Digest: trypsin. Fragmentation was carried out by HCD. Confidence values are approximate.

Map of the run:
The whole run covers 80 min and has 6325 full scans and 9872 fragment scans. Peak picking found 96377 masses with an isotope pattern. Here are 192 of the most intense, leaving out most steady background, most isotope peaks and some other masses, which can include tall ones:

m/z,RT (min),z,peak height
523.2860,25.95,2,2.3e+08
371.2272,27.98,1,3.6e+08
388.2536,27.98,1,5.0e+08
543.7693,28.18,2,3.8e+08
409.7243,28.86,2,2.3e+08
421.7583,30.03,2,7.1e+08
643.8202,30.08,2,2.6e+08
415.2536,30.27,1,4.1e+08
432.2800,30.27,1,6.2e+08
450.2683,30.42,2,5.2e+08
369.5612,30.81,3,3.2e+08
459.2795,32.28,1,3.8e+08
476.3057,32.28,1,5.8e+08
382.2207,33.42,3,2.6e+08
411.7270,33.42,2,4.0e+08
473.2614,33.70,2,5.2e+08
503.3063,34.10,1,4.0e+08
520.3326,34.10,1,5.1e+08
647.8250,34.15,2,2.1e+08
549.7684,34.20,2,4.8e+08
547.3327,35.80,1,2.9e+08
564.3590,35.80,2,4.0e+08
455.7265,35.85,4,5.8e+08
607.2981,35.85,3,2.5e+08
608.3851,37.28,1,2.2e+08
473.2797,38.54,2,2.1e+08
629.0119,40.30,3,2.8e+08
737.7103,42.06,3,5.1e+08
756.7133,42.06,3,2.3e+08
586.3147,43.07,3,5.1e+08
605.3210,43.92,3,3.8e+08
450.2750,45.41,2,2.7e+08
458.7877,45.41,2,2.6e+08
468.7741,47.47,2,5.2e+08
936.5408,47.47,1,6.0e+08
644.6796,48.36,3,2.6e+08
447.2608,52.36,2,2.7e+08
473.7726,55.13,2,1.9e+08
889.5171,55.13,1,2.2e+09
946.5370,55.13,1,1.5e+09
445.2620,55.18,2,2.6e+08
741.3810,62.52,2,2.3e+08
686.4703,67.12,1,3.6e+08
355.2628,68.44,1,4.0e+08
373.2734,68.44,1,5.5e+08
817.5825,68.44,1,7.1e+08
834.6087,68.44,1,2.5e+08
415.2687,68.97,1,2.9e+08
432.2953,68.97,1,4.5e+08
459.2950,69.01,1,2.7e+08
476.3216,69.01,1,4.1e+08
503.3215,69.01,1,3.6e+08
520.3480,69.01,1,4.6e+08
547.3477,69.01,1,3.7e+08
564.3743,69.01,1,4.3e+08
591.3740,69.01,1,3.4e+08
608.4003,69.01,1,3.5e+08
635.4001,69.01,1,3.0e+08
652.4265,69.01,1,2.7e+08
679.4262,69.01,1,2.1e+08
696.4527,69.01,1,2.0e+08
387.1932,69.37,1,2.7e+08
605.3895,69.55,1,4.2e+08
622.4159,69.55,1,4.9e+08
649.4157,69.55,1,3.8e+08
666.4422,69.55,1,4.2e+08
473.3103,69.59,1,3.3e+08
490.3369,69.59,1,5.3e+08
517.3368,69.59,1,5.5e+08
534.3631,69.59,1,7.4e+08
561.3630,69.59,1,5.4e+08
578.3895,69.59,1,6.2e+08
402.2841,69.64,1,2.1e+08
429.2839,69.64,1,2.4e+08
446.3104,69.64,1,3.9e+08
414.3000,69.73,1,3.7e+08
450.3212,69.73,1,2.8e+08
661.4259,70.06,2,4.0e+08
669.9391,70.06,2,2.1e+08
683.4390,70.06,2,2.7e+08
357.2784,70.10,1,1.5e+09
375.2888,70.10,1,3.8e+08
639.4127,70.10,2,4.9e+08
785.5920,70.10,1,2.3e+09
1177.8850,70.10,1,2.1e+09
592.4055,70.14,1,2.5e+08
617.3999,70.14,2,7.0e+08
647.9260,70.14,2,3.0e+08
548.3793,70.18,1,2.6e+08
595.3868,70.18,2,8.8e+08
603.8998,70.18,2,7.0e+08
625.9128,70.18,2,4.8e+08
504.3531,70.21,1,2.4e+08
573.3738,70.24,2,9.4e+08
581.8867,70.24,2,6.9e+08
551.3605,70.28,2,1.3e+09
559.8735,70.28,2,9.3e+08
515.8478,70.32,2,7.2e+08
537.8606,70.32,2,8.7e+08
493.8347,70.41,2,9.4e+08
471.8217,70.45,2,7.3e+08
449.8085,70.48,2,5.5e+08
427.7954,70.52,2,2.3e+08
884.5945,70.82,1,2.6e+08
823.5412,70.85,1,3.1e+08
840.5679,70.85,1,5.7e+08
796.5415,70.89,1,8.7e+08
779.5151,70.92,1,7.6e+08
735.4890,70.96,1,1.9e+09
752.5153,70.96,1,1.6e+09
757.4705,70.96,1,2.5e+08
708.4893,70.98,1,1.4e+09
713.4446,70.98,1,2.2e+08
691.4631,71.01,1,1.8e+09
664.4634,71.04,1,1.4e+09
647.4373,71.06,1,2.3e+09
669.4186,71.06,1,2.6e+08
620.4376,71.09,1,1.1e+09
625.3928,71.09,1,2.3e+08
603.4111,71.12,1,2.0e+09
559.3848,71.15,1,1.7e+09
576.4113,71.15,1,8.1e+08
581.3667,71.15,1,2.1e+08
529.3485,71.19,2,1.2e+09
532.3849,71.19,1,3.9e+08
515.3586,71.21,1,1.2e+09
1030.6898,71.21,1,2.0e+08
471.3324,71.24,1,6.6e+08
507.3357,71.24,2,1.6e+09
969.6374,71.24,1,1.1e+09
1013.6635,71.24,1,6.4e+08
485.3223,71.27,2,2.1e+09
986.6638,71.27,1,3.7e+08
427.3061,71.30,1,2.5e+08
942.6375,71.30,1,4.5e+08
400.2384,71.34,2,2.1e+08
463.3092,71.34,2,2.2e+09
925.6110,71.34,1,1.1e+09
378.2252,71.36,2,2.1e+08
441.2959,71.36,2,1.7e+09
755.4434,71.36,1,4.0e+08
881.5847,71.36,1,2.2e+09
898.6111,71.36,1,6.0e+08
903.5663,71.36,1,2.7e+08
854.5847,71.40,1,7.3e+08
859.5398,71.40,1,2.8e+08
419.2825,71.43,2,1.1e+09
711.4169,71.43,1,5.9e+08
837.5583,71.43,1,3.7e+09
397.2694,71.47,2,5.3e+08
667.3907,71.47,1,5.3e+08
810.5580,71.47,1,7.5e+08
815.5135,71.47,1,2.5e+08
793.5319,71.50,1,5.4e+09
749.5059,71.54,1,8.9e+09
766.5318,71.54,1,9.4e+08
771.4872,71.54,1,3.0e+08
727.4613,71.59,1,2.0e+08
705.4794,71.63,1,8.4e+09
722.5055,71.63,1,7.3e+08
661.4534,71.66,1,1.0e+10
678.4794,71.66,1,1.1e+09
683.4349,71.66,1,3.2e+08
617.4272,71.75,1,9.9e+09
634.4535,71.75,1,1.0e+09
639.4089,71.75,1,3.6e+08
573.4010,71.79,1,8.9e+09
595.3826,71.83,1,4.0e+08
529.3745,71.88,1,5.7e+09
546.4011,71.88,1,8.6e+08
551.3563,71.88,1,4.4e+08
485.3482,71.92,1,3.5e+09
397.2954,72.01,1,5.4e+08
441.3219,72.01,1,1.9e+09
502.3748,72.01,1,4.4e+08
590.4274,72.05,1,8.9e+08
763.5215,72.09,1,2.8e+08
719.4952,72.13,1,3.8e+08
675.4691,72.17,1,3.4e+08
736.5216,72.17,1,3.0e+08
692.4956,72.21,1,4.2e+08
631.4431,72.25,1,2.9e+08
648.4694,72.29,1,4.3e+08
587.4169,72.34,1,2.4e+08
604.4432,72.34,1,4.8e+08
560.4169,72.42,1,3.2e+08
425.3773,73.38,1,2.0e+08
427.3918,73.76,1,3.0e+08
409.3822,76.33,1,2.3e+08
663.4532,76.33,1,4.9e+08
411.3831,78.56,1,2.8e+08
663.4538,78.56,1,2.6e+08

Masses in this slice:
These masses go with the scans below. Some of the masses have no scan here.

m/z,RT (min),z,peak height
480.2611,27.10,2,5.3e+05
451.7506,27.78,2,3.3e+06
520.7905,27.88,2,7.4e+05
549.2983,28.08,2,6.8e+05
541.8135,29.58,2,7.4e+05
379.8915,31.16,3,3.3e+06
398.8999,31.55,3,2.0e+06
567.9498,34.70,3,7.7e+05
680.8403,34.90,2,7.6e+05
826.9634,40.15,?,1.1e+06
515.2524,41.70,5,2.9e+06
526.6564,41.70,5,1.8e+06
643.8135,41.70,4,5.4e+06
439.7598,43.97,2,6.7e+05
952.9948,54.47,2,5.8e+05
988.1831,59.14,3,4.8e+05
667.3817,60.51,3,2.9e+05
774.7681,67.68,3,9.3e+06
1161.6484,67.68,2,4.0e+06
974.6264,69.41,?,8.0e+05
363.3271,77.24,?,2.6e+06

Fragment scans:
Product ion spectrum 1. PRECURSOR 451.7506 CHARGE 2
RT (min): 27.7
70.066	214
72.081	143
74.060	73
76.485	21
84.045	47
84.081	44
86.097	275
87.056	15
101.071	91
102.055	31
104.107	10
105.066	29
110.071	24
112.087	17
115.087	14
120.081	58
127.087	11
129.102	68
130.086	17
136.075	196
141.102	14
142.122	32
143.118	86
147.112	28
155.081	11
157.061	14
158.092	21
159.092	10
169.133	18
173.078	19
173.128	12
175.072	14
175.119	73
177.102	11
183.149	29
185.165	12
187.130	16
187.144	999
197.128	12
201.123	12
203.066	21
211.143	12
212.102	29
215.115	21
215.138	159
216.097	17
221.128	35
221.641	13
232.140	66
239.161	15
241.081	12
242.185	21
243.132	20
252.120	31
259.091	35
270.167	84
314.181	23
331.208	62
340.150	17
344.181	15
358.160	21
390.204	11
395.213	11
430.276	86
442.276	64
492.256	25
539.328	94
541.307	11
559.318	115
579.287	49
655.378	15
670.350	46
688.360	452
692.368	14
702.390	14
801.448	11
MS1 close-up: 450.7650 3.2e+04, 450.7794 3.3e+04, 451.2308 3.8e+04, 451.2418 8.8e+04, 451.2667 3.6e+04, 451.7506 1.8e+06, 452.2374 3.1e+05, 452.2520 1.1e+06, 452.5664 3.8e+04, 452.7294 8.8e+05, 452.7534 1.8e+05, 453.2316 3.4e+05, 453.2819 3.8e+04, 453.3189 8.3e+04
Fragment annotation:
- 175.119: y_1+ +R
- 232.140: y_2+ +G
- 331.208: y_3+ +V
- 430.276: y_4+ +V
- 559.318: y_5+ +E
- 688.360: y_6+ +E
- 801.448: y_7+ +I
- 215.138: b_2+ +TI
- 344.181: b_3+ +E
- 158.092: y_1-NH3+
- 215.115: y_2-NH3+
- 314.181: y_3-NH3+
- 541.307: y_5-H2O+
- 670.350: y_6-H2O+
- 197.128: b_2-H2O+
- 74.060: a_1+
- 187.144: a_2+
- 241.081: internal EE-H2O
- 243.132: internal IE
- 259.091: internal EE
- 340.150: internal EEV-H2O
- 358.160: internal EEV
- 72.081: Imm-V
- 84.045: Imm-E-H2O
- 86.097: Imm-L/I
- 102.055: Imm-E
- 112.087: Imm-R-NH3
Interpretation: TIEEVVGR
Estimated confidence: almost certain, 99%
Other possibilities: -

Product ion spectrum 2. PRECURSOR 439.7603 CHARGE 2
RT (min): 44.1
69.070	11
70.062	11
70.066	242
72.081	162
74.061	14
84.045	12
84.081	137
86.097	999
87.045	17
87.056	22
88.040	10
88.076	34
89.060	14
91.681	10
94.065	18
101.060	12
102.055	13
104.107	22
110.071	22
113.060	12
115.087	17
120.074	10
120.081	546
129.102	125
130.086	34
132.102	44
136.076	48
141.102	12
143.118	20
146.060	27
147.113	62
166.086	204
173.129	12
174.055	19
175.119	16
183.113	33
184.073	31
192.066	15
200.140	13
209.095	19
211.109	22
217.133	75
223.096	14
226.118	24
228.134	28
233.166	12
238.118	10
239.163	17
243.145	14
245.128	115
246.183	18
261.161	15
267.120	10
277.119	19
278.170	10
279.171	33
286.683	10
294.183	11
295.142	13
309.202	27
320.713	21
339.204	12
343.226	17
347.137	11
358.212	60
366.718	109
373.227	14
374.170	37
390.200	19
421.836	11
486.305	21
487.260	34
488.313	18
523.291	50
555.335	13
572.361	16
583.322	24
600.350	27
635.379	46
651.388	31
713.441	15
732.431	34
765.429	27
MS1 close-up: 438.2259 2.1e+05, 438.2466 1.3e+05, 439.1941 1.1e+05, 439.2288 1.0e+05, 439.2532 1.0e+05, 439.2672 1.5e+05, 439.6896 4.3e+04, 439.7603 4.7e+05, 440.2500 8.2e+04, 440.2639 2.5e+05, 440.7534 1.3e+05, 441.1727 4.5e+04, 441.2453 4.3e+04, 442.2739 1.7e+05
Fragment annotation:
- 166.086: y_1+ +F
- 279.171: y_2+ +L
- 523.291: y_4+ +PF
- 651.388: y_5+ +K
- 765.429: y_6+ +N
- 228.134: b_2+ +LN
- 600.350: b_5+ +KPF
- 713.441: b_6+ +L
- 261.161: y_2-H2O+
- 211.109: b_2-NH3+
- 339.204: b_3-NH3+
- 583.322: b_5-NH3+
- 200.140: a_2+
- 217.133: internal PF-CO
- 243.145: internal NK
- 245.128: internal PF
- 358.212: internal PFL
- 486.305: internal KPFL
- 70.066: Imm-P
- 84.081: Imm-K-NH3
- 86.097: Imm-L/I
- 87.056: Imm-N
- 120.081: Imm-F
Interpretation: LNKPFLF
Estimated confidence: less likely, 20%
Other possibilities: LNKPFIF (less likely, 20%); none of these (about even, 60%)
The I/L forms fit the peaks equally well.

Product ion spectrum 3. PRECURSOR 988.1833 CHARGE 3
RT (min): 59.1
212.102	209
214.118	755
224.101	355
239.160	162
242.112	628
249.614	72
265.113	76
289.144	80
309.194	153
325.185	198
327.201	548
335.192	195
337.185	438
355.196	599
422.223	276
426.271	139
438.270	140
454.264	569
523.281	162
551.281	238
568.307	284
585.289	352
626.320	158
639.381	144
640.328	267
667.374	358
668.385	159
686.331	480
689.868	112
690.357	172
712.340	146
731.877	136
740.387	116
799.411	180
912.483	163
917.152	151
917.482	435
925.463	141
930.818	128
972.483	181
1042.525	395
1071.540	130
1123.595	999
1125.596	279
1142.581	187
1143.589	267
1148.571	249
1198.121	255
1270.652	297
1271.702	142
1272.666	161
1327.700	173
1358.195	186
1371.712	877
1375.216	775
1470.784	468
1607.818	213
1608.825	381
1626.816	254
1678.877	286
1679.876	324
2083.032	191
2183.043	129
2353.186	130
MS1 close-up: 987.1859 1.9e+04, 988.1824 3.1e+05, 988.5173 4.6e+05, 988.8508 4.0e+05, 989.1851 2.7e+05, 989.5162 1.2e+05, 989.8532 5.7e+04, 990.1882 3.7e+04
Fragment annotation:
- 335.192: y_3+ +STK
- 422.223: y_4+ +S
- 585.289: y_5+ +Y
- 686.331: y_6+ +T
- 799.411: y_7+ +I
- 1123.595: y_10+ +PNL
- 1270.652: y_11+ +F
- 1371.712: y_12+ +T
- 1470.784: y_13+ +V
- 1607.818: y_14+ +H
- 1678.877: y_15+ +A
- 2083.032: y_19+
- 1148.571: y_21++ +NV
- 1198.121: y_22++ +V
- 1375.216: y_26++
- 214.118: b_2+ +[Carbamidomethyl]-GV
- 568.307: b_6+
- 667.374: b_7+ +V
- 1358.195: b_26++
- 639.381: a_7+
- 212.102: internal PN
- 224.101: internal PGS-H2O
- 242.112: internal PGS
- 325.185: internal PNL
- 327.201: internal IVN
- 355.196: internal PGSI
- 426.271: internal IVNV
- 438.270: internal PNLI
- 454.264: internal PGSIV
- 1608.825: y_14+ isotope
- 1679.876: y_15+ isotope
Interpretation: [Carbamidomethyl]-GVPGSIVNVSSMVAHVTFPNLITYSSTK
Estimated confidence: more likely than not, 65%
Other possibilities: none of these (less likely, 35%)

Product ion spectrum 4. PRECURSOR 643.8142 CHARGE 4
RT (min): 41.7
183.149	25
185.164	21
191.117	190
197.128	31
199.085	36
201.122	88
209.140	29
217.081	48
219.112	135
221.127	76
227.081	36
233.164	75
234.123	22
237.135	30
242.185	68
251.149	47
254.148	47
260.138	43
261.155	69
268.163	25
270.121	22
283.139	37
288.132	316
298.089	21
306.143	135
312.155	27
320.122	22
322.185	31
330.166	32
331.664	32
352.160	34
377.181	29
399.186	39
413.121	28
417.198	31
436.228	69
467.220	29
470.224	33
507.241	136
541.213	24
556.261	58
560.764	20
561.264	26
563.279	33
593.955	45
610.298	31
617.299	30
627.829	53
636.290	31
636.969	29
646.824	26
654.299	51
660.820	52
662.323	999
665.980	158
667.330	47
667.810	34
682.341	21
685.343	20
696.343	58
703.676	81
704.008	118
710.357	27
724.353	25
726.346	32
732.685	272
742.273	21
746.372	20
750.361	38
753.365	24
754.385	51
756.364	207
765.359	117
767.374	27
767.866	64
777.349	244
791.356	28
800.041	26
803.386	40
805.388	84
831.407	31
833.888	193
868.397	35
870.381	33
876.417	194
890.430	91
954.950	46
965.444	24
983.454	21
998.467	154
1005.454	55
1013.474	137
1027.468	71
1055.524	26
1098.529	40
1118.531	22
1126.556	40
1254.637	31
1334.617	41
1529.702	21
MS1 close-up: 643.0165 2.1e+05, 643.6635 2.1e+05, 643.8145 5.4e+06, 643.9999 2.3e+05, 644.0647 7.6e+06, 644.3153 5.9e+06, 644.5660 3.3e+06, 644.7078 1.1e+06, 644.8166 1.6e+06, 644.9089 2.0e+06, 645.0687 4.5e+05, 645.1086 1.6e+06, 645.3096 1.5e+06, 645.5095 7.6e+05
Fragment annotation:
- 322.185: y_2+ +FR
- 436.228: y_3+ +N
- 283.139: y_4++ +E
- 662.323: y_5+ +P
- 331.664: y_5++
- 777.349: y_6+ +D
- 876.417: y_7+ +V
- 1013.474: y_8+ +H
- 507.241: y_8++
- 1126.556: y_9+ +L
- 627.829: y_10++ +K
- 685.343: y_11++ +D
- 1529.702: y_12+ +C[Carbamidomethyl]
- 765.359: y_12++
- 833.888: y_13++ +H
- 556.261: y_13+++
- 890.430: y_14++ +L
- 593.955: y_14+++
- 954.950: y_15++ +E
- 636.969: y_15+++
- 998.467: y_16++ +S
- 665.980: y_16+++
- 703.676: y_17+++ +L
- 1098.529: y_18++ +S
- 732.685: y_18+++
- 756.364: y_19+++ +A
- 805.388: y_20+++ +F
- 306.143: b_3+ +GTF
- 377.181: b_4+ +A
- 800.041: b_21+++
- 288.132: b_3-H2O+
- 191.117: internal FA-CO
- 201.122: internal SL
- 209.140: internal HV-CO
- 217.081: internal SE
- 219.112: internal FA
- 237.135: internal HV
- 242.185: internal KL
- 251.149: internal LH
- 312.155: internal VDP
- 330.166: internal LSE
- 352.160: internal HVD
- 413.121: internal HC[Carbamidomethyl]D
- 417.198: internal SLSE
- 467.220: internal SELH
- 541.213: internal HC[Carbamidomethyl]DK
- 704.008: y_17+++ isotope
Interpretation: GTFASLSELHC[Carbamidomethyl]DKLHVDPENFR
Estimated confidence: almost certain, 99%
Other possibilities: -

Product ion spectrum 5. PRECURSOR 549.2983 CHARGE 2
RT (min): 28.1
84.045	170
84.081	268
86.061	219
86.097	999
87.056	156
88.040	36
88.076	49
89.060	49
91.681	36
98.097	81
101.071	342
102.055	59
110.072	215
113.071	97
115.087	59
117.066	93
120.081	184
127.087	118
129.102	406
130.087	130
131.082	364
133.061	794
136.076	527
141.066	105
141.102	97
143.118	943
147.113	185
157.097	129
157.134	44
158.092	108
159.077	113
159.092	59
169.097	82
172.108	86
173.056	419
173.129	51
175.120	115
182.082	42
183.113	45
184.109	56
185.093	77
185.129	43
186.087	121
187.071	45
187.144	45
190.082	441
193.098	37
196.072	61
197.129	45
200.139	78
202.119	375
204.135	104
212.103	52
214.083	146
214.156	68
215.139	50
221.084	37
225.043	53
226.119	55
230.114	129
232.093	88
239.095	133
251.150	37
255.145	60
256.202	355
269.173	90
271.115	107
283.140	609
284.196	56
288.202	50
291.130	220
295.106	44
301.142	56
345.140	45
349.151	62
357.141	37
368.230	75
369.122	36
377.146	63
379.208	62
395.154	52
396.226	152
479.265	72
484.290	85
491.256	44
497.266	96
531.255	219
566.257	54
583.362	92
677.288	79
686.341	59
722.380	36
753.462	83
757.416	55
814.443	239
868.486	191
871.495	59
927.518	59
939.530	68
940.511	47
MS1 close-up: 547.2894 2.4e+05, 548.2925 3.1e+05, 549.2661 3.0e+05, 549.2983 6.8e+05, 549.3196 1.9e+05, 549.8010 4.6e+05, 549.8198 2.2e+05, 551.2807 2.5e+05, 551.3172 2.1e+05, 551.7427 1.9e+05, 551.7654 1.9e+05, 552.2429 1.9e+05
Fragment annotation:
- 147.113: y_1+ +K
- 484.290: y_4+ +SHL
- 583.362: y_5+ +V
- 753.462: y_7+ +GI
- 868.486: y_8+ +D
- 939.530: y_9+ +A
- 159.077: b_1+ +[Carbamidomethyl]-T
- 230.114: b_2+ +A
- 345.140: b_3+ +D
- 129.102: y_1-H2O+
- 130.087: y_1-NH3+
- 368.230: y_7-H2O++
- 212.103: b_2-H2O+
- 131.082: a_1+
- 202.119: a_2+
- 84.081: Imm-K-NH3
- 86.097: Imm-L/I
- 88.040: Imm-D
- 110.072: Imm-H
Interpretation: [Carbamidomethyl]-TADGIVSHLK
Estimated confidence: about even, 40%
Other possibilities: none of these (about even, 60%)

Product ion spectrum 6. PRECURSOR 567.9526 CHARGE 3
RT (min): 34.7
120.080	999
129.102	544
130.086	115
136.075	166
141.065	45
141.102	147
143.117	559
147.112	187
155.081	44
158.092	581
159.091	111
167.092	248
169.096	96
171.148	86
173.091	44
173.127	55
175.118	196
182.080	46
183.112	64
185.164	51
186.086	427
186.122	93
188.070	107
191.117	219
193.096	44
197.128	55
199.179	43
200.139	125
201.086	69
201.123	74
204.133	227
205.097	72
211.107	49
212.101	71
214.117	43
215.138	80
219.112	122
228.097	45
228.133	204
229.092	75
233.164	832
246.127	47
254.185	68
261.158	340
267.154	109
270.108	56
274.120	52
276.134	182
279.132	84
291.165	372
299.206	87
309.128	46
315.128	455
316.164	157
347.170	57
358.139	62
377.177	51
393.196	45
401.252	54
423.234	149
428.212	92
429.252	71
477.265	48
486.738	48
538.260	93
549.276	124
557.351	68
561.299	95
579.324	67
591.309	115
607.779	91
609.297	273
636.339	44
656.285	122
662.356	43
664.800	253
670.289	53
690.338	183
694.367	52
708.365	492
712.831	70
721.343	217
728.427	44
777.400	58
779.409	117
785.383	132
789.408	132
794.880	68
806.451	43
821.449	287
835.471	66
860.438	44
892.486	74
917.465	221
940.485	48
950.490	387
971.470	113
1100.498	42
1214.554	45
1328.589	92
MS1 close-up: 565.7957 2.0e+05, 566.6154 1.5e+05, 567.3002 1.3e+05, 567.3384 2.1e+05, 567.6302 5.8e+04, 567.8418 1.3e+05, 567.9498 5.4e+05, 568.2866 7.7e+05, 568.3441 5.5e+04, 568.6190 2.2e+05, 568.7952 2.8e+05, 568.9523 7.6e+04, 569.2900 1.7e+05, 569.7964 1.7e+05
Fragment annotation:
- 147.112: y_1+ +K
- 204.133: y_2+ +G
- 291.165: y_3+ +S
- 477.265: y_5+ +SV
- 591.309: y_6+ +N
- 785.383: y_7+ +H[Carbamidomethyl]
- 393.196: y_7++
- 971.470: y_8+ +W
- 1100.498: y_9+ +E
- 1214.554: y_10+ +N
- 607.779: y_10++
- 1328.589: y_11+ +N
- 664.800: y_11++
- 721.343: y_12++ +I
- 794.880: y_13++ +F
- 261.158: b_2+ +IF
- 129.102: y_1-H2O+
- 130.086: y_1-NH3+
- 186.122: y_2-H2O+
- 656.285: y_11-NH3++
- 712.831: y_12-NH3++
- 233.164: a_2+
- 120.080: Imm-F
- 159.091: Imm-W
Interpretation: IFINNEWH[Carbamidomethyl]NSVSGK
Estimated confidence: highly likely, 90%
Other possibilities: -

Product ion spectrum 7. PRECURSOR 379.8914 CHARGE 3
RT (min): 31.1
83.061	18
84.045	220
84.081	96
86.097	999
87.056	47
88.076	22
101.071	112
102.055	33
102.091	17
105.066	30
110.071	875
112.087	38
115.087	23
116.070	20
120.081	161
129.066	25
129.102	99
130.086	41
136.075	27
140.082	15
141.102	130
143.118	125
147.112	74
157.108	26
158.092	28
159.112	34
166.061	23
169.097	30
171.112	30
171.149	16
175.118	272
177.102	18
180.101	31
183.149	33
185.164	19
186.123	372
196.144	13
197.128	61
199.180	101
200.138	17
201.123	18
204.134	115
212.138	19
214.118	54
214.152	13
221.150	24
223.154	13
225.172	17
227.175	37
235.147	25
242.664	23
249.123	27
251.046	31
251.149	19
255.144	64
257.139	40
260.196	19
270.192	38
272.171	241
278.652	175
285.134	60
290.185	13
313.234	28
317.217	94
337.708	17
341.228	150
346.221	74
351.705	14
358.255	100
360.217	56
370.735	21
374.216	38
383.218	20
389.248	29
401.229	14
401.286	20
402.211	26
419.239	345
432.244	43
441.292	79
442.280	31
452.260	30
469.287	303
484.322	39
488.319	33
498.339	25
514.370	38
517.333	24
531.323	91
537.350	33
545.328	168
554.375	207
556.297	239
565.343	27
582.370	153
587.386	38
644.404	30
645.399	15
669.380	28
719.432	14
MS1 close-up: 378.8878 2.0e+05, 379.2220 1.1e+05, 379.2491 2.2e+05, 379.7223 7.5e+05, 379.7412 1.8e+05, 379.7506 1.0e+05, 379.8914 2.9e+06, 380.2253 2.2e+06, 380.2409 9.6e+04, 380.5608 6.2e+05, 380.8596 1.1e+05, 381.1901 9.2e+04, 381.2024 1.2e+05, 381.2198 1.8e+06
Fragment annotation:
- 175.118: y_1+ +R
- 272.171: y_2+ +P
- 419.239: y_3+ +F
- 556.297: y_4+ +H
- 278.652: y_4++
- 669.380: y_5+ +I
- 270.192: b_2+ +RL
- 341.228: b_3+ +A
- 469.287: b_4+ +Q
- 235.147: b_4++
- 582.370: b_5+ +I
- 719.432: b_6+ +H
- 360.217: b_6++
- 157.108: y_1-H2O+
- 158.092: y_1-NH3+
- 255.144: y_2-NH3+
- 401.229: y_3-H2O+
- 402.211: y_3-NH3+
- 452.260: b_4-NH3+
- 565.343: b_5-NH3+
- 351.705: b_6-NH3++
- 313.234: a_3+
- 441.292: a_4+
- 554.375: a_5+
- 374.216: parent-NH3+++
- 223.154: internal IH-CO
- 251.149: internal IH
- 257.139: internal HF-CO
- 285.134: internal HF
- 84.045: Imm-Q-NH3
- 86.097: Imm-L/I
- 101.071: Imm-Q
- 110.071: Imm-H
- 112.087: Imm-R-NH3
- 120.081: Imm-F
Interpretation: RLAQIHFPR
Estimated confidence: almost certain, 99%
Other possibilities: -

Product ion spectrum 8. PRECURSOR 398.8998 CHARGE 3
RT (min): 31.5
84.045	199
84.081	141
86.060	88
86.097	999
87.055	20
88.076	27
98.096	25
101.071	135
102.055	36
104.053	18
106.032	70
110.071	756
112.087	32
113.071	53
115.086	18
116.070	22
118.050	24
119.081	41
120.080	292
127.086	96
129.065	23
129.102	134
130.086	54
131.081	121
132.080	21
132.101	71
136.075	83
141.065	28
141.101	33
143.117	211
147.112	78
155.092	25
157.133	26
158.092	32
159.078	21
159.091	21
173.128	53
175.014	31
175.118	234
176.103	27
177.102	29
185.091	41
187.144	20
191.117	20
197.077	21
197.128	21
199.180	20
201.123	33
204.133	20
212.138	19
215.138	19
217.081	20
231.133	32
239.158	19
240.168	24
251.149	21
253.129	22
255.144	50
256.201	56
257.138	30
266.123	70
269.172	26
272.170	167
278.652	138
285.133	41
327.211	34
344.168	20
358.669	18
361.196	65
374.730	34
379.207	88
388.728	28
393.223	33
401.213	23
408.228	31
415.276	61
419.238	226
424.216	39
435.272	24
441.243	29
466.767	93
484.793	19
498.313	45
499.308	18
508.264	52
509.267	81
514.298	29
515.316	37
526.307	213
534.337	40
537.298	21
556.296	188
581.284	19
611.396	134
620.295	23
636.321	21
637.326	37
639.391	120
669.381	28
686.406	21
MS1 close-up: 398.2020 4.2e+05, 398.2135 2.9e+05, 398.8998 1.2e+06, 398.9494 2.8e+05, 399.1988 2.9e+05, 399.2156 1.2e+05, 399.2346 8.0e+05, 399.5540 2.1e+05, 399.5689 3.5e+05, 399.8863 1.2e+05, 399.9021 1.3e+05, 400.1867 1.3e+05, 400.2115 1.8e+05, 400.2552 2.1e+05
Compared with scan 7, the neutral mass is about 57.03 Da heavier. Shared peaks include that scan's y_1+, y_2+, y_3+, y_4+, y_4++ and y_5+. Shifted by that mass, divided by the ion's charge: that scan's b_2+ to 327.211, b_4+ to 526.307, b_5+ to 639.391, b_6++ to 388.728.
Fragment annotation:
- 175.118: y_1+ +R
- 272.170: y_2+ +P
- 419.238: y_3+ +F
- 556.296: y_4+ +H
- 278.652: y_4++
- 669.381: y_5+ +I
- 327.211: b_2+ +[Carbamidomethyl]-RL
- 526.307: b_4+ +AQ
- 639.391: b_5+ +I
- 388.728: b_6++ +H
- 158.092: y_1-NH3+
- 255.144: y_2-NH3+
- 191.117: b_3-NH3++
- 498.313: a_4+
- 611.396: a_5+
- 393.223: parent-NH3+++
- 251.149: internal IH
- 257.138: internal HF-CO
- 285.133: internal HF
- 379.207: internal QIH
- 84.045: Imm-Q-NH3
- 86.097: Imm-L/I
- 101.071: Imm-Q
- 110.071: Imm-H
- 112.087: Imm-R-NH3
- 120.080: Imm-F
Interpretation: [Carbamidomethyl]-RLAQIHFPR
Estimated confidence: about even, 55%
Other possibilities: none of these (about even, 45%)

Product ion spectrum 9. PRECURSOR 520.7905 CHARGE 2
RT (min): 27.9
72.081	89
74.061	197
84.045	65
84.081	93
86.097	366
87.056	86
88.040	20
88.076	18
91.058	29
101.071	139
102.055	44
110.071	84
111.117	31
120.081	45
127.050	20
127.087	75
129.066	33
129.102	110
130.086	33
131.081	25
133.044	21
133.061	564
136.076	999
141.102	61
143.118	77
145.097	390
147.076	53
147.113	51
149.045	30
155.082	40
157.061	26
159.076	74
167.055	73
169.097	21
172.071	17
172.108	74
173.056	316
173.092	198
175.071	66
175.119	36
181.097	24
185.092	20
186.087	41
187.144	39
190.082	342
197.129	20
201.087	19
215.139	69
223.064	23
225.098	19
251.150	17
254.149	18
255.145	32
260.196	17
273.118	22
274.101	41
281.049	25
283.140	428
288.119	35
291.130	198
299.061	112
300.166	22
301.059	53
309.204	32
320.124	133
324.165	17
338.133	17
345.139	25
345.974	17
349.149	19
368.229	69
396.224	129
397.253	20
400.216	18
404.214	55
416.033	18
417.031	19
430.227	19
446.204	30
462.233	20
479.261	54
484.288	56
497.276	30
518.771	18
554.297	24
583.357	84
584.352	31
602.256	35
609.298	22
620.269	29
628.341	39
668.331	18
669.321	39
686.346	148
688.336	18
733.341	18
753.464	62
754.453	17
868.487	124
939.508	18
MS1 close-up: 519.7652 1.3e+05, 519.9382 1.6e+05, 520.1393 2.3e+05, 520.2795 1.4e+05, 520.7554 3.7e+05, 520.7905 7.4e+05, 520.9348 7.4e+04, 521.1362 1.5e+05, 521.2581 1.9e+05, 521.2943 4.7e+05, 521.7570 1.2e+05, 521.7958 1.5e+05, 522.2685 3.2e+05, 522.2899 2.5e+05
Fragment annotation:
- 147.113: y_1+ +K
- 260.196: y_2+ +L
- 397.253: y_3+ +H
- 484.288: y_4+ +S
- 583.357: y_5+ +V
- 753.464: y_7+ +GI
- 868.487: y_8+ +D
- 939.508: y_9+ +A
- 173.092: b_2+ +TA
- 288.119: b_3+ +D
- 345.139: b_4+ +G
- 129.102: y_1-H2O+
- 130.086: y_1-NH3+
- 368.229: y_7-H2O++
- 155.082: b_2-H2O+
- 74.061: a_1+
- 145.097: a_2+
- 324.165: internal VSH
- 72.081: Imm-V
- 84.081: Imm-K-NH3
- 86.097: Imm-L/I
- 88.040: Imm-D
- 110.071: Imm-H
Interpretation: TADGIVSHLK
Estimated confidence: almost certain, 99%
Other possibilities: -

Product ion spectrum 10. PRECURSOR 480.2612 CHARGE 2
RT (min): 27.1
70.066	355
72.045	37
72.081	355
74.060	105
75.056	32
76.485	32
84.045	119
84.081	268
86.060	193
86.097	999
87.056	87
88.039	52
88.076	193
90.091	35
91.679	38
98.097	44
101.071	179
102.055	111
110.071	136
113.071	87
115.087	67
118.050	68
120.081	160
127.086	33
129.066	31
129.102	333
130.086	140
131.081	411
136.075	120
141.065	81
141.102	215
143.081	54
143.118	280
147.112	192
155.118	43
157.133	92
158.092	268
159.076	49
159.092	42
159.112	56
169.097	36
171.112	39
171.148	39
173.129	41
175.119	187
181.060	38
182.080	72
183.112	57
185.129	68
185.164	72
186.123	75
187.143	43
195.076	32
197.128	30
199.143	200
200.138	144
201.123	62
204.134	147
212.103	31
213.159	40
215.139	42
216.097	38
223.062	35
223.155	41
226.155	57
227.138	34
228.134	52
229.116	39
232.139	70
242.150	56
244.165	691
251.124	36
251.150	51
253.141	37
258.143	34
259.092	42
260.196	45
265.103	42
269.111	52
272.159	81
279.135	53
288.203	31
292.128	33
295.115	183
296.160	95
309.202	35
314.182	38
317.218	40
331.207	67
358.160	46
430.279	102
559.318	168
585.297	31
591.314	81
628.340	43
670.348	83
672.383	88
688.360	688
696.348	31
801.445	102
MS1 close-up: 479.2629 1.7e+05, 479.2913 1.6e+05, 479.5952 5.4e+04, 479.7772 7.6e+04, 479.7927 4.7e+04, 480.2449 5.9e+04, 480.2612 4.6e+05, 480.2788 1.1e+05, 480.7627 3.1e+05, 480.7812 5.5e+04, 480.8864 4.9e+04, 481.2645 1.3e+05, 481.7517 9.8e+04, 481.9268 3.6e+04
Compared with scan 1, this peptide measures about 57.02 Da heavier. Shared peaks include scan 1's y_1+, y_2+, y_3+, y_4+, y_5+, y_6+ and y_7+. Shifted by that mass: scan 1's b_2+ to 272.159.
Fragment annotation:
- 175.119: y_1+ +R
- 232.139: y_2+ +G
- 331.207: y_3+ +V
- 430.279: y_4+ +V
- 559.318: y_5+ +E
- 688.360: y_6+ +E
- 801.445: y_7+ +I
- 159.076: b_1+ +[Carbamidomethyl]-T
- 272.159: b_2+ +I
- 158.092: y_1-NH3+
- 314.182: y_3-NH3+
- 670.348: y_6-H2O+
- 131.081: a_1+
- 244.165: a_2+
- 358.160: internal EEV
- 72.081: Imm-V
- 74.060: Imm-T
- 84.045: Imm-E-H2O
- 86.097: Imm-L/I
- 102.055: Imm-E
Interpretation: [Carbamidomethyl]-TIEEVVGR
Estimated confidence: highly likely, 85%
Other possibilities: none of these (less likely, 15%)

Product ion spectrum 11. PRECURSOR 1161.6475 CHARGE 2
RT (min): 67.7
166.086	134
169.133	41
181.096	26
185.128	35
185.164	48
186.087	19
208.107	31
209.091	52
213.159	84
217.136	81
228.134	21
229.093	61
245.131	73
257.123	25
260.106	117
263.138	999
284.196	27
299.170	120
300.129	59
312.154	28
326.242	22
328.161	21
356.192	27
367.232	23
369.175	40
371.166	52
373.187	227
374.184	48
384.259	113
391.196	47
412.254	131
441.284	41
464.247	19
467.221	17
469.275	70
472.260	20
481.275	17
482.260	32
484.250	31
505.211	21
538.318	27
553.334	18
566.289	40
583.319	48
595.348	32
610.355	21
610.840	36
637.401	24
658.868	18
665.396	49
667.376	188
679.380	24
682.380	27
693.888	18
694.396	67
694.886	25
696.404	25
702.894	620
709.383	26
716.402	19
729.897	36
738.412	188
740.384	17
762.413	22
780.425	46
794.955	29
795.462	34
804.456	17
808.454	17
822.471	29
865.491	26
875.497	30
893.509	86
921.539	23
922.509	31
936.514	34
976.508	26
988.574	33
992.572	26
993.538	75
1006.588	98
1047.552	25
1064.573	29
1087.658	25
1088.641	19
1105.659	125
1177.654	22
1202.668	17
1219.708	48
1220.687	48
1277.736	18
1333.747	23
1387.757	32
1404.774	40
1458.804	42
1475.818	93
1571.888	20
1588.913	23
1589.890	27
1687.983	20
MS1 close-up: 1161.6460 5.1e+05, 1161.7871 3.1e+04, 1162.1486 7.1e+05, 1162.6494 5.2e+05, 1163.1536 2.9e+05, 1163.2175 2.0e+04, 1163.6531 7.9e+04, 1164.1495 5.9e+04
Fragment annotation:
- 166.086: y_1+ +F
- 263.138: y_2+ +P
- 391.196: y_3+ +Q
- 185.128: b_2+ +AL
- 299.170: b_4+ +GG
- 412.254: b_5+ +I
- 469.275: b_6+ +G
- 665.396: b_8+ +PV
- 780.425: b_9+ +D
- 893.509: b_10+ +L
- 1006.588: b_11+ +L
- 1105.659: b_12+ +V
- 1219.708: b_13+ +N
- 1333.747: b_14+ +N
- 1404.774: b_15+ +A
- 1475.818: b_16+ +A
- 1588.913: b_17+ +L
- 1687.983: b_18+ +V
- 373.187: y_3-H2O+
- 505.211: y_4-NH3+
- 762.413: b_9-H2O+
- 875.497: b_10-H2O+
- 988.574: b_11-H2O+
- 1087.658: b_12-H2O+
- 1202.668: b_13-NH3+
- 1387.757: b_15-NH3+
- 1458.804: b_16-NH3+
- 1571.888: b_17-NH3+
- 384.259: a_5+
- 441.284: a_6+
- 637.401: a_8+
- 228.134: internal LGG
- 257.123: internal NAA
- 284.196: internal ALV
- 300.129: internal NNA
- 312.154: internal PVD
- 326.242: internal LLV
- 328.161: internal VNN
- 367.232: internal IGPV
- 369.175: internal GPVD
- 371.166: internal NNAA
- 472.260: internal VIMQ
- 538.318: internal PVDLL
Interpretation: ALGGIGPVDLLVNNAALVIMQPF
Estimated confidence: almost certain, 99%
Other possibilities: -

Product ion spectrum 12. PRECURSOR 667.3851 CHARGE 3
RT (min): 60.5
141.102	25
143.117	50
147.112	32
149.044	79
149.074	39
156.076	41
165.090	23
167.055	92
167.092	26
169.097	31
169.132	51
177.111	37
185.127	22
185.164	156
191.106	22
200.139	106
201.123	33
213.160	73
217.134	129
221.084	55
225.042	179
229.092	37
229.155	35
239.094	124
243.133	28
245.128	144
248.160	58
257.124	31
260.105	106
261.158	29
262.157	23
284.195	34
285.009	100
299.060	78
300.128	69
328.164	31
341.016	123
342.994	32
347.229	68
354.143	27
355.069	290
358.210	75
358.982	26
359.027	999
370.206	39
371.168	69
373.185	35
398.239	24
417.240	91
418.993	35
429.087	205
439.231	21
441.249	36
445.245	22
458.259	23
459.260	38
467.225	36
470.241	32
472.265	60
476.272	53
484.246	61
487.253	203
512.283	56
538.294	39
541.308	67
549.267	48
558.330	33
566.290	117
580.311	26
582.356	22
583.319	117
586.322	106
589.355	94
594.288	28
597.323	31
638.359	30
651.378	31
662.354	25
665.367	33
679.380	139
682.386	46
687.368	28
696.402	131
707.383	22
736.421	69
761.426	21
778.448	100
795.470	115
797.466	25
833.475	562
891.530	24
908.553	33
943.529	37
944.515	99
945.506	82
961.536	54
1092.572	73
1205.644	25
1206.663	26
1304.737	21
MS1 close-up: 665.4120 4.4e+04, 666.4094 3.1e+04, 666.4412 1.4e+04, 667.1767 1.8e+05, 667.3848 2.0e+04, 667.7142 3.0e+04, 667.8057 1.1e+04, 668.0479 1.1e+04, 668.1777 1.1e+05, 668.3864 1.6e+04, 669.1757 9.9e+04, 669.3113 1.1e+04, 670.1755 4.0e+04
Fragment annotation:
- 147.112: y_1+ +K
- 248.160: y_2+ +T
- 347.229: y_3+ +V
- 476.272: y_4+ +E
- 589.355: y_5+ +L
- 736.421: y_6+ +F
- 833.475: y_7+ +P
- 417.240: y_7++
- 961.536: y_8+ +Q
- 1092.572: y_9+ +M
- 1205.644: y_10+ +I
- 1304.737: y_11+ +V
- 213.160: b_2+ +LV
- 441.249: b_4+ +NN
- 512.283: b_5+ +A
- 583.319: b_6+ +A
- 696.402: b_7+ +L
- 795.470: b_8+ +V
- 908.553: b_9+ +I
- 458.259: y_4-H2O+
- 943.529: y_8-H2O+
- 944.515: y_8-NH3+
- 472.265: y_8-H2O++
- 566.290: b_6-NH3+
- 679.380: b_7-NH3+
- 778.448: b_8-NH3+
- 891.530: b_9-NH3+
- 185.164: a_2+
- 257.124: internal NAA
- 284.195: internal ALV
- 300.128: internal NNA
- 358.210: internal PFL
- 370.206: internal NAAL
- 371.168: internal NNAA
- 373.185: internal QPF
- 470.241: internal IMQP
- 487.253: internal PFLE
- 586.322: internal PFLEV
- 687.368: internal PFLEVT
Interpretation: LVNNAALVIMQPFLEVTK
Estimated confidence: highly likely, 90%
Other possibilities: -

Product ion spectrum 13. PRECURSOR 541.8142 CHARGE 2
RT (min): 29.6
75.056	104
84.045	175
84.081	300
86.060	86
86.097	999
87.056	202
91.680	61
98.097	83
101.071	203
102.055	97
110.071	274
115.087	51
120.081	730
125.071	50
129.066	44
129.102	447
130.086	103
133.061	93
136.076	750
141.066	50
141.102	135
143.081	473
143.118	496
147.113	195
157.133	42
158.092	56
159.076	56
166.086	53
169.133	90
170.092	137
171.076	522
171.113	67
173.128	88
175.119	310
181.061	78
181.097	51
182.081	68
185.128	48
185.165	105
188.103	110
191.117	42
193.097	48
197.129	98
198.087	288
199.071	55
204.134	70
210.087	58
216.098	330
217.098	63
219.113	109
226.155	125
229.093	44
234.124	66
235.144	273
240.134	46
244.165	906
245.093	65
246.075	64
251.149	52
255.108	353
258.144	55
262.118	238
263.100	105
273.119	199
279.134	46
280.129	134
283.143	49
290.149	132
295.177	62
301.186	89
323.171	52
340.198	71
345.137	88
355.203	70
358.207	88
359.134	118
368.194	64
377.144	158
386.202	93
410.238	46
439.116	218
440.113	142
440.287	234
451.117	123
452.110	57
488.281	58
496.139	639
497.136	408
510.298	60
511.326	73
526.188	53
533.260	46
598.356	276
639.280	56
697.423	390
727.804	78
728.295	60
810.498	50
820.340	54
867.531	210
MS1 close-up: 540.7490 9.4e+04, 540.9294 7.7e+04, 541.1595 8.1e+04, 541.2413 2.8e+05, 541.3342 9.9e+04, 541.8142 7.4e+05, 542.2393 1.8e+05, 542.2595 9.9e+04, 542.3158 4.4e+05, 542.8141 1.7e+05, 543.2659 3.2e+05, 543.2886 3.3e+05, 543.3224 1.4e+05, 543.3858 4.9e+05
Fragment annotation:
- 147.113: y_1+ +K
- 244.165: y_2+ +P
- 440.287: y_4+ +PV
- 511.326: y_5+ +A
- 598.356: y_6+ +S
- 697.423: y_7+ +V
- 867.531: y_9+ +GI
- 216.098: b_2+ +[Carbamidomethyl]-GT
- 273.119: b_3+ +G
- 386.202: b_4+ +I
- 129.102: y_1-H2O+
- 130.086: y_1-NH3+
- 226.155: y_2-H2O+
- 198.087: b_2-H2O+
- 255.108: b_3-H2O+
- 368.194: b_4-H2O+
- 87.056: a_1+
- 188.103: a_2+
- 358.207: a_4+
- 240.134: internal VSA-H2O
- 258.144: internal VSA
- 84.081: Imm-K-NH3
- 86.097: Imm-L/I
Interpretation: [Carbamidomethyl]-GTGIVSAPVPK
Estimated confidence: more likely than not, 65%
Other possibilities: none of these (less likely, 35%)

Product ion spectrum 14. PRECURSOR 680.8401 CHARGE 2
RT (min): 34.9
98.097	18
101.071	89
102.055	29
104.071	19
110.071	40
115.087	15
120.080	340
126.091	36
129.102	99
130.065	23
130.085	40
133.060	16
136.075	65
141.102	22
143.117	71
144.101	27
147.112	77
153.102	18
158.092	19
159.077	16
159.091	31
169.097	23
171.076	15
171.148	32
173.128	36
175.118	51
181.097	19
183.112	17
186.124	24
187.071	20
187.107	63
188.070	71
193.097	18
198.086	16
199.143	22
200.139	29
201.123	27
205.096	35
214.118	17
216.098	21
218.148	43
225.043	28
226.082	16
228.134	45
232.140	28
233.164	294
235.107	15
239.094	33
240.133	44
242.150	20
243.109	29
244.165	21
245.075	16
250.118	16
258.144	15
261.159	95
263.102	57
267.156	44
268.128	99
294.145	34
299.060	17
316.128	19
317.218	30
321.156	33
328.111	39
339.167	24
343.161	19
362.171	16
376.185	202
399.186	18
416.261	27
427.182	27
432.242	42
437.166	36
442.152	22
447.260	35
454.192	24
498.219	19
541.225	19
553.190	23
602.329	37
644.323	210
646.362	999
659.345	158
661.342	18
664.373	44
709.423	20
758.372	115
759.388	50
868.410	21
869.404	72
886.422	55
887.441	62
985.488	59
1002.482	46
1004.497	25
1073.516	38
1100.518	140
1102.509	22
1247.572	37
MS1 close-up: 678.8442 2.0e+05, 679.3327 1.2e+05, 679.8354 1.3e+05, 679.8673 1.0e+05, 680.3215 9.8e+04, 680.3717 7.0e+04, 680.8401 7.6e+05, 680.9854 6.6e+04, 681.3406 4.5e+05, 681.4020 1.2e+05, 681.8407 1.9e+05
Fragment annotation:
- 147.112: y_1+ +K
- 218.148: y_2+ +A
- 317.218: y_3+ +V
- 432.242: y_4+ +D
- 644.323: y_6+ +PD
- 886.422: y_8+ +QN
- 985.488: y_9+ +V
- 1100.518: y_10+ +D
- 261.159: b_2+ +IF
- 376.185: b_3+ +D
- 129.102: y_1-H2O+
- 130.085: y_1-NH3+
- 200.139: y_2-H2O+
- 201.123: y_2-NH3+
- 868.410: y_8-H2O+
- 869.404: y_8-NH3+
- 233.164: a_2+
- 328.111: internal PDD
- 343.161: internal DVQ
- 362.171: internal FDV
- 427.182: internal PDDV
- 442.152: internal NPDD
- 498.219: internal PDDVA
- 101.071: Imm-Q
- 120.080: Imm-F
Interpretation: IFDVQNPDDVAK
Estimated confidence: almost certain, 99%
Other possibilities: -

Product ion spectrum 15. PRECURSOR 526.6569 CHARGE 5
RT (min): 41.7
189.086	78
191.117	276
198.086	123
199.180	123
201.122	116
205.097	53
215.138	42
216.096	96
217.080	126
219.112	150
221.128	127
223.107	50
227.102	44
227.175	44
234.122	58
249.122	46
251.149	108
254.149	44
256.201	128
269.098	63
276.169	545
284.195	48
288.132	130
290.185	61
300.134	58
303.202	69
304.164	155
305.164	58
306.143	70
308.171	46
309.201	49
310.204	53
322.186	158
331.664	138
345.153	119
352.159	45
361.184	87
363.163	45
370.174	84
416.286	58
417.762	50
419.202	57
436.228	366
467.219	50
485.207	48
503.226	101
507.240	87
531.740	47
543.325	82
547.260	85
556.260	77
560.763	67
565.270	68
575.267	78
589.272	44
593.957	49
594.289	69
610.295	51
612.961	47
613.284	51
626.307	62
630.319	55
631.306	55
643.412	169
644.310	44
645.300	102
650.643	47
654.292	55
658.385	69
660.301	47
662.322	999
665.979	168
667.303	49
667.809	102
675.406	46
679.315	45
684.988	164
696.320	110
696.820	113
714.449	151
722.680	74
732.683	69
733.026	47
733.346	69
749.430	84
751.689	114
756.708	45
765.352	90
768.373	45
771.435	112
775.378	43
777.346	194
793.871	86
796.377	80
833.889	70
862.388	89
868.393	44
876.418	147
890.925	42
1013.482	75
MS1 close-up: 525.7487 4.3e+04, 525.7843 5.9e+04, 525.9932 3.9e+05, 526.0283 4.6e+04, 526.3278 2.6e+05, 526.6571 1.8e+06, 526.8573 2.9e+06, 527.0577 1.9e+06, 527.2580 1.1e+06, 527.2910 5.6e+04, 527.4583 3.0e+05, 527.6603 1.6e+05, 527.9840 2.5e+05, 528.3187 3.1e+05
Compared with scan 4, the neutral mass is about 57.02 Da heavier. The peaks in common include that scan's y_8+, y_8++, y_12++, y_13++, y_13+++, y_14+++, y_16+++ and y_18+++. Shifted by that mass: that scan's b_3+ to 363.163.
Fragment annotation:
- 322.186: y_2+ +FR
- 436.228: y_3+ +N
- 565.270: y_4+ +E
- 662.322: y_5+ +P
- 331.664: y_5++
- 777.346: y_6+ +D
- 876.418: y_7+ +V
- 1013.482: y_8+ +H
- 507.240: y_8++
- 765.352: y_12++
- 833.889: y_13++ +H
- 556.260: y_13+++
- 593.957: y_14+++ +L
- 665.979: y_16+++ +SE
- 732.683: y_18+++ +SL
- 216.096: b_2+ +[Carbamidomethyl]-GT
- 363.163: b_3+ +F
- 419.202: y_3-NH3+
- 547.260: y_4-H2O+
- 644.310: y_5-H2O+
- 645.300: y_5-NH3+
- 198.086: b_2-H2O+
- 345.153: b_3-H2O+
- 503.226: b_5-H2O+
- 288.132: internal FAS-H2O
- 306.143: internal FAS
- 352.159: internal HVD
- 467.219: internal SELH
- 594.289: y_14+++ isotope
Interpretation: [Carbamidomethyl]-GTFASLSELHC[Carbamidomethyl]DKLHVDPENFR
Estimated confidence: more likely than not, 75%
Other possibilities: none of these (less likely, 25%)

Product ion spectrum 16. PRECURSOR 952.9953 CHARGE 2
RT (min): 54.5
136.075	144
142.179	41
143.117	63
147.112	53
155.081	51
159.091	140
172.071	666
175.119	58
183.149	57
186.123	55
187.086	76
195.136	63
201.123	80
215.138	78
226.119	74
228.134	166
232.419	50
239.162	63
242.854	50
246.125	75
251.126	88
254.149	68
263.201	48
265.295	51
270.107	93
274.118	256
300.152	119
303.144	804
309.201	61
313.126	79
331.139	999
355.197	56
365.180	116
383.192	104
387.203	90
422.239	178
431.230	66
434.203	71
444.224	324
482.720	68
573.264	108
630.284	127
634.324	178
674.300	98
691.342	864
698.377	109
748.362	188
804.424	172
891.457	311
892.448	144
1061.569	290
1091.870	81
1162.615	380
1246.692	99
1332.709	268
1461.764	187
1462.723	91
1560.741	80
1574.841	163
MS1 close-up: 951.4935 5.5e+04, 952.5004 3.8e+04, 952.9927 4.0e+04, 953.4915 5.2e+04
Fragment annotation:
- 147.112: y_1+ +K
- 422.239: y_3+ +FQ
- 634.324: y_5+ +PD
- 691.342: y_6+ +G
- 804.424: y_7+ +I
- 891.457: y_8+ +S
- 1061.569: y_10+ +GL
- 1162.615: y_11+ +T
- 1332.709: y_13+ +GL
- 1461.764: y_14+ +E
- 1574.841: y_15+ +I
- 331.139: b_2+ +[Carbamidomethyl]-SW
- 444.224: b_3+ +I
- 573.264: b_4+ +E
- 630.284: b_5+ +G
- 313.126: b_2-H2O+
- 303.144: a_2+
- 155.081: internal GP
- 201.123: internal LS
- 215.138: internal LT
- 270.107: internal GPD
- 300.152: internal IEG
- 355.197: internal SIGP
- 383.192: internal IGPD
- 159.091: Imm-W
Interpretation: [Carbamidomethyl]-SWIEGLTGLSIGPDFQK
Estimated confidence: more likely than not, 65%
Other possibilities: none of these (less likely, 35%)

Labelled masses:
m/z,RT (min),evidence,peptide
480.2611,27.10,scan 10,[Carbamidomethyl]-TIEEVVGR
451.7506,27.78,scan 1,TIEEVVGR
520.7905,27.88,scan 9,TADGIVSHLK
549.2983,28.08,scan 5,[Carbamidomethyl]-TADGIVSHLK (only a guess)
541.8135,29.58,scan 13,[Carbamidomethyl]-GTGIVSAPVPK (uncertain)
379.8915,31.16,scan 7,RLAQIHFPR
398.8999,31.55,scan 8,[Carbamidomethyl]-RLAQIHFPR (uncertain)
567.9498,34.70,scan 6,IFINNEWH[Carbamidomethyl]NSVSGK
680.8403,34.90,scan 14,IFDVQNPDDVAK
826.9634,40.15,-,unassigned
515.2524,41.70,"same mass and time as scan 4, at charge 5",GTFASLSELHC[Carbamidomethyl]DKLHVDPENFR
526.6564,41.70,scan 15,[Carbamidomethyl]-GTFASLSELHC[Carbamidomethyl]DKLHVDPENFR (uncertain)
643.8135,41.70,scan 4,GTFASLSELHC[Carbamidomethyl]DKLHVDPENFR
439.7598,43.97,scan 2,LNKPFLF (only a guess)
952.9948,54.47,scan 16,[Carbamidomethyl]-SWIEGLTGLSIGPDFQK (uncertain)
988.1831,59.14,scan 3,[Carbamidomethyl]-GVPGSIVNVSSMVAHVTFPNLITYSSTK (uncertain)
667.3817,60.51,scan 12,LVNNAALVIMQPFLEVTK
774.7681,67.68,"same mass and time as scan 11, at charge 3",ALGGIGPVDLLVNNAALVIMQPF
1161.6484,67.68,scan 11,ALGGIGPVDLLVNNAALVIMQPF
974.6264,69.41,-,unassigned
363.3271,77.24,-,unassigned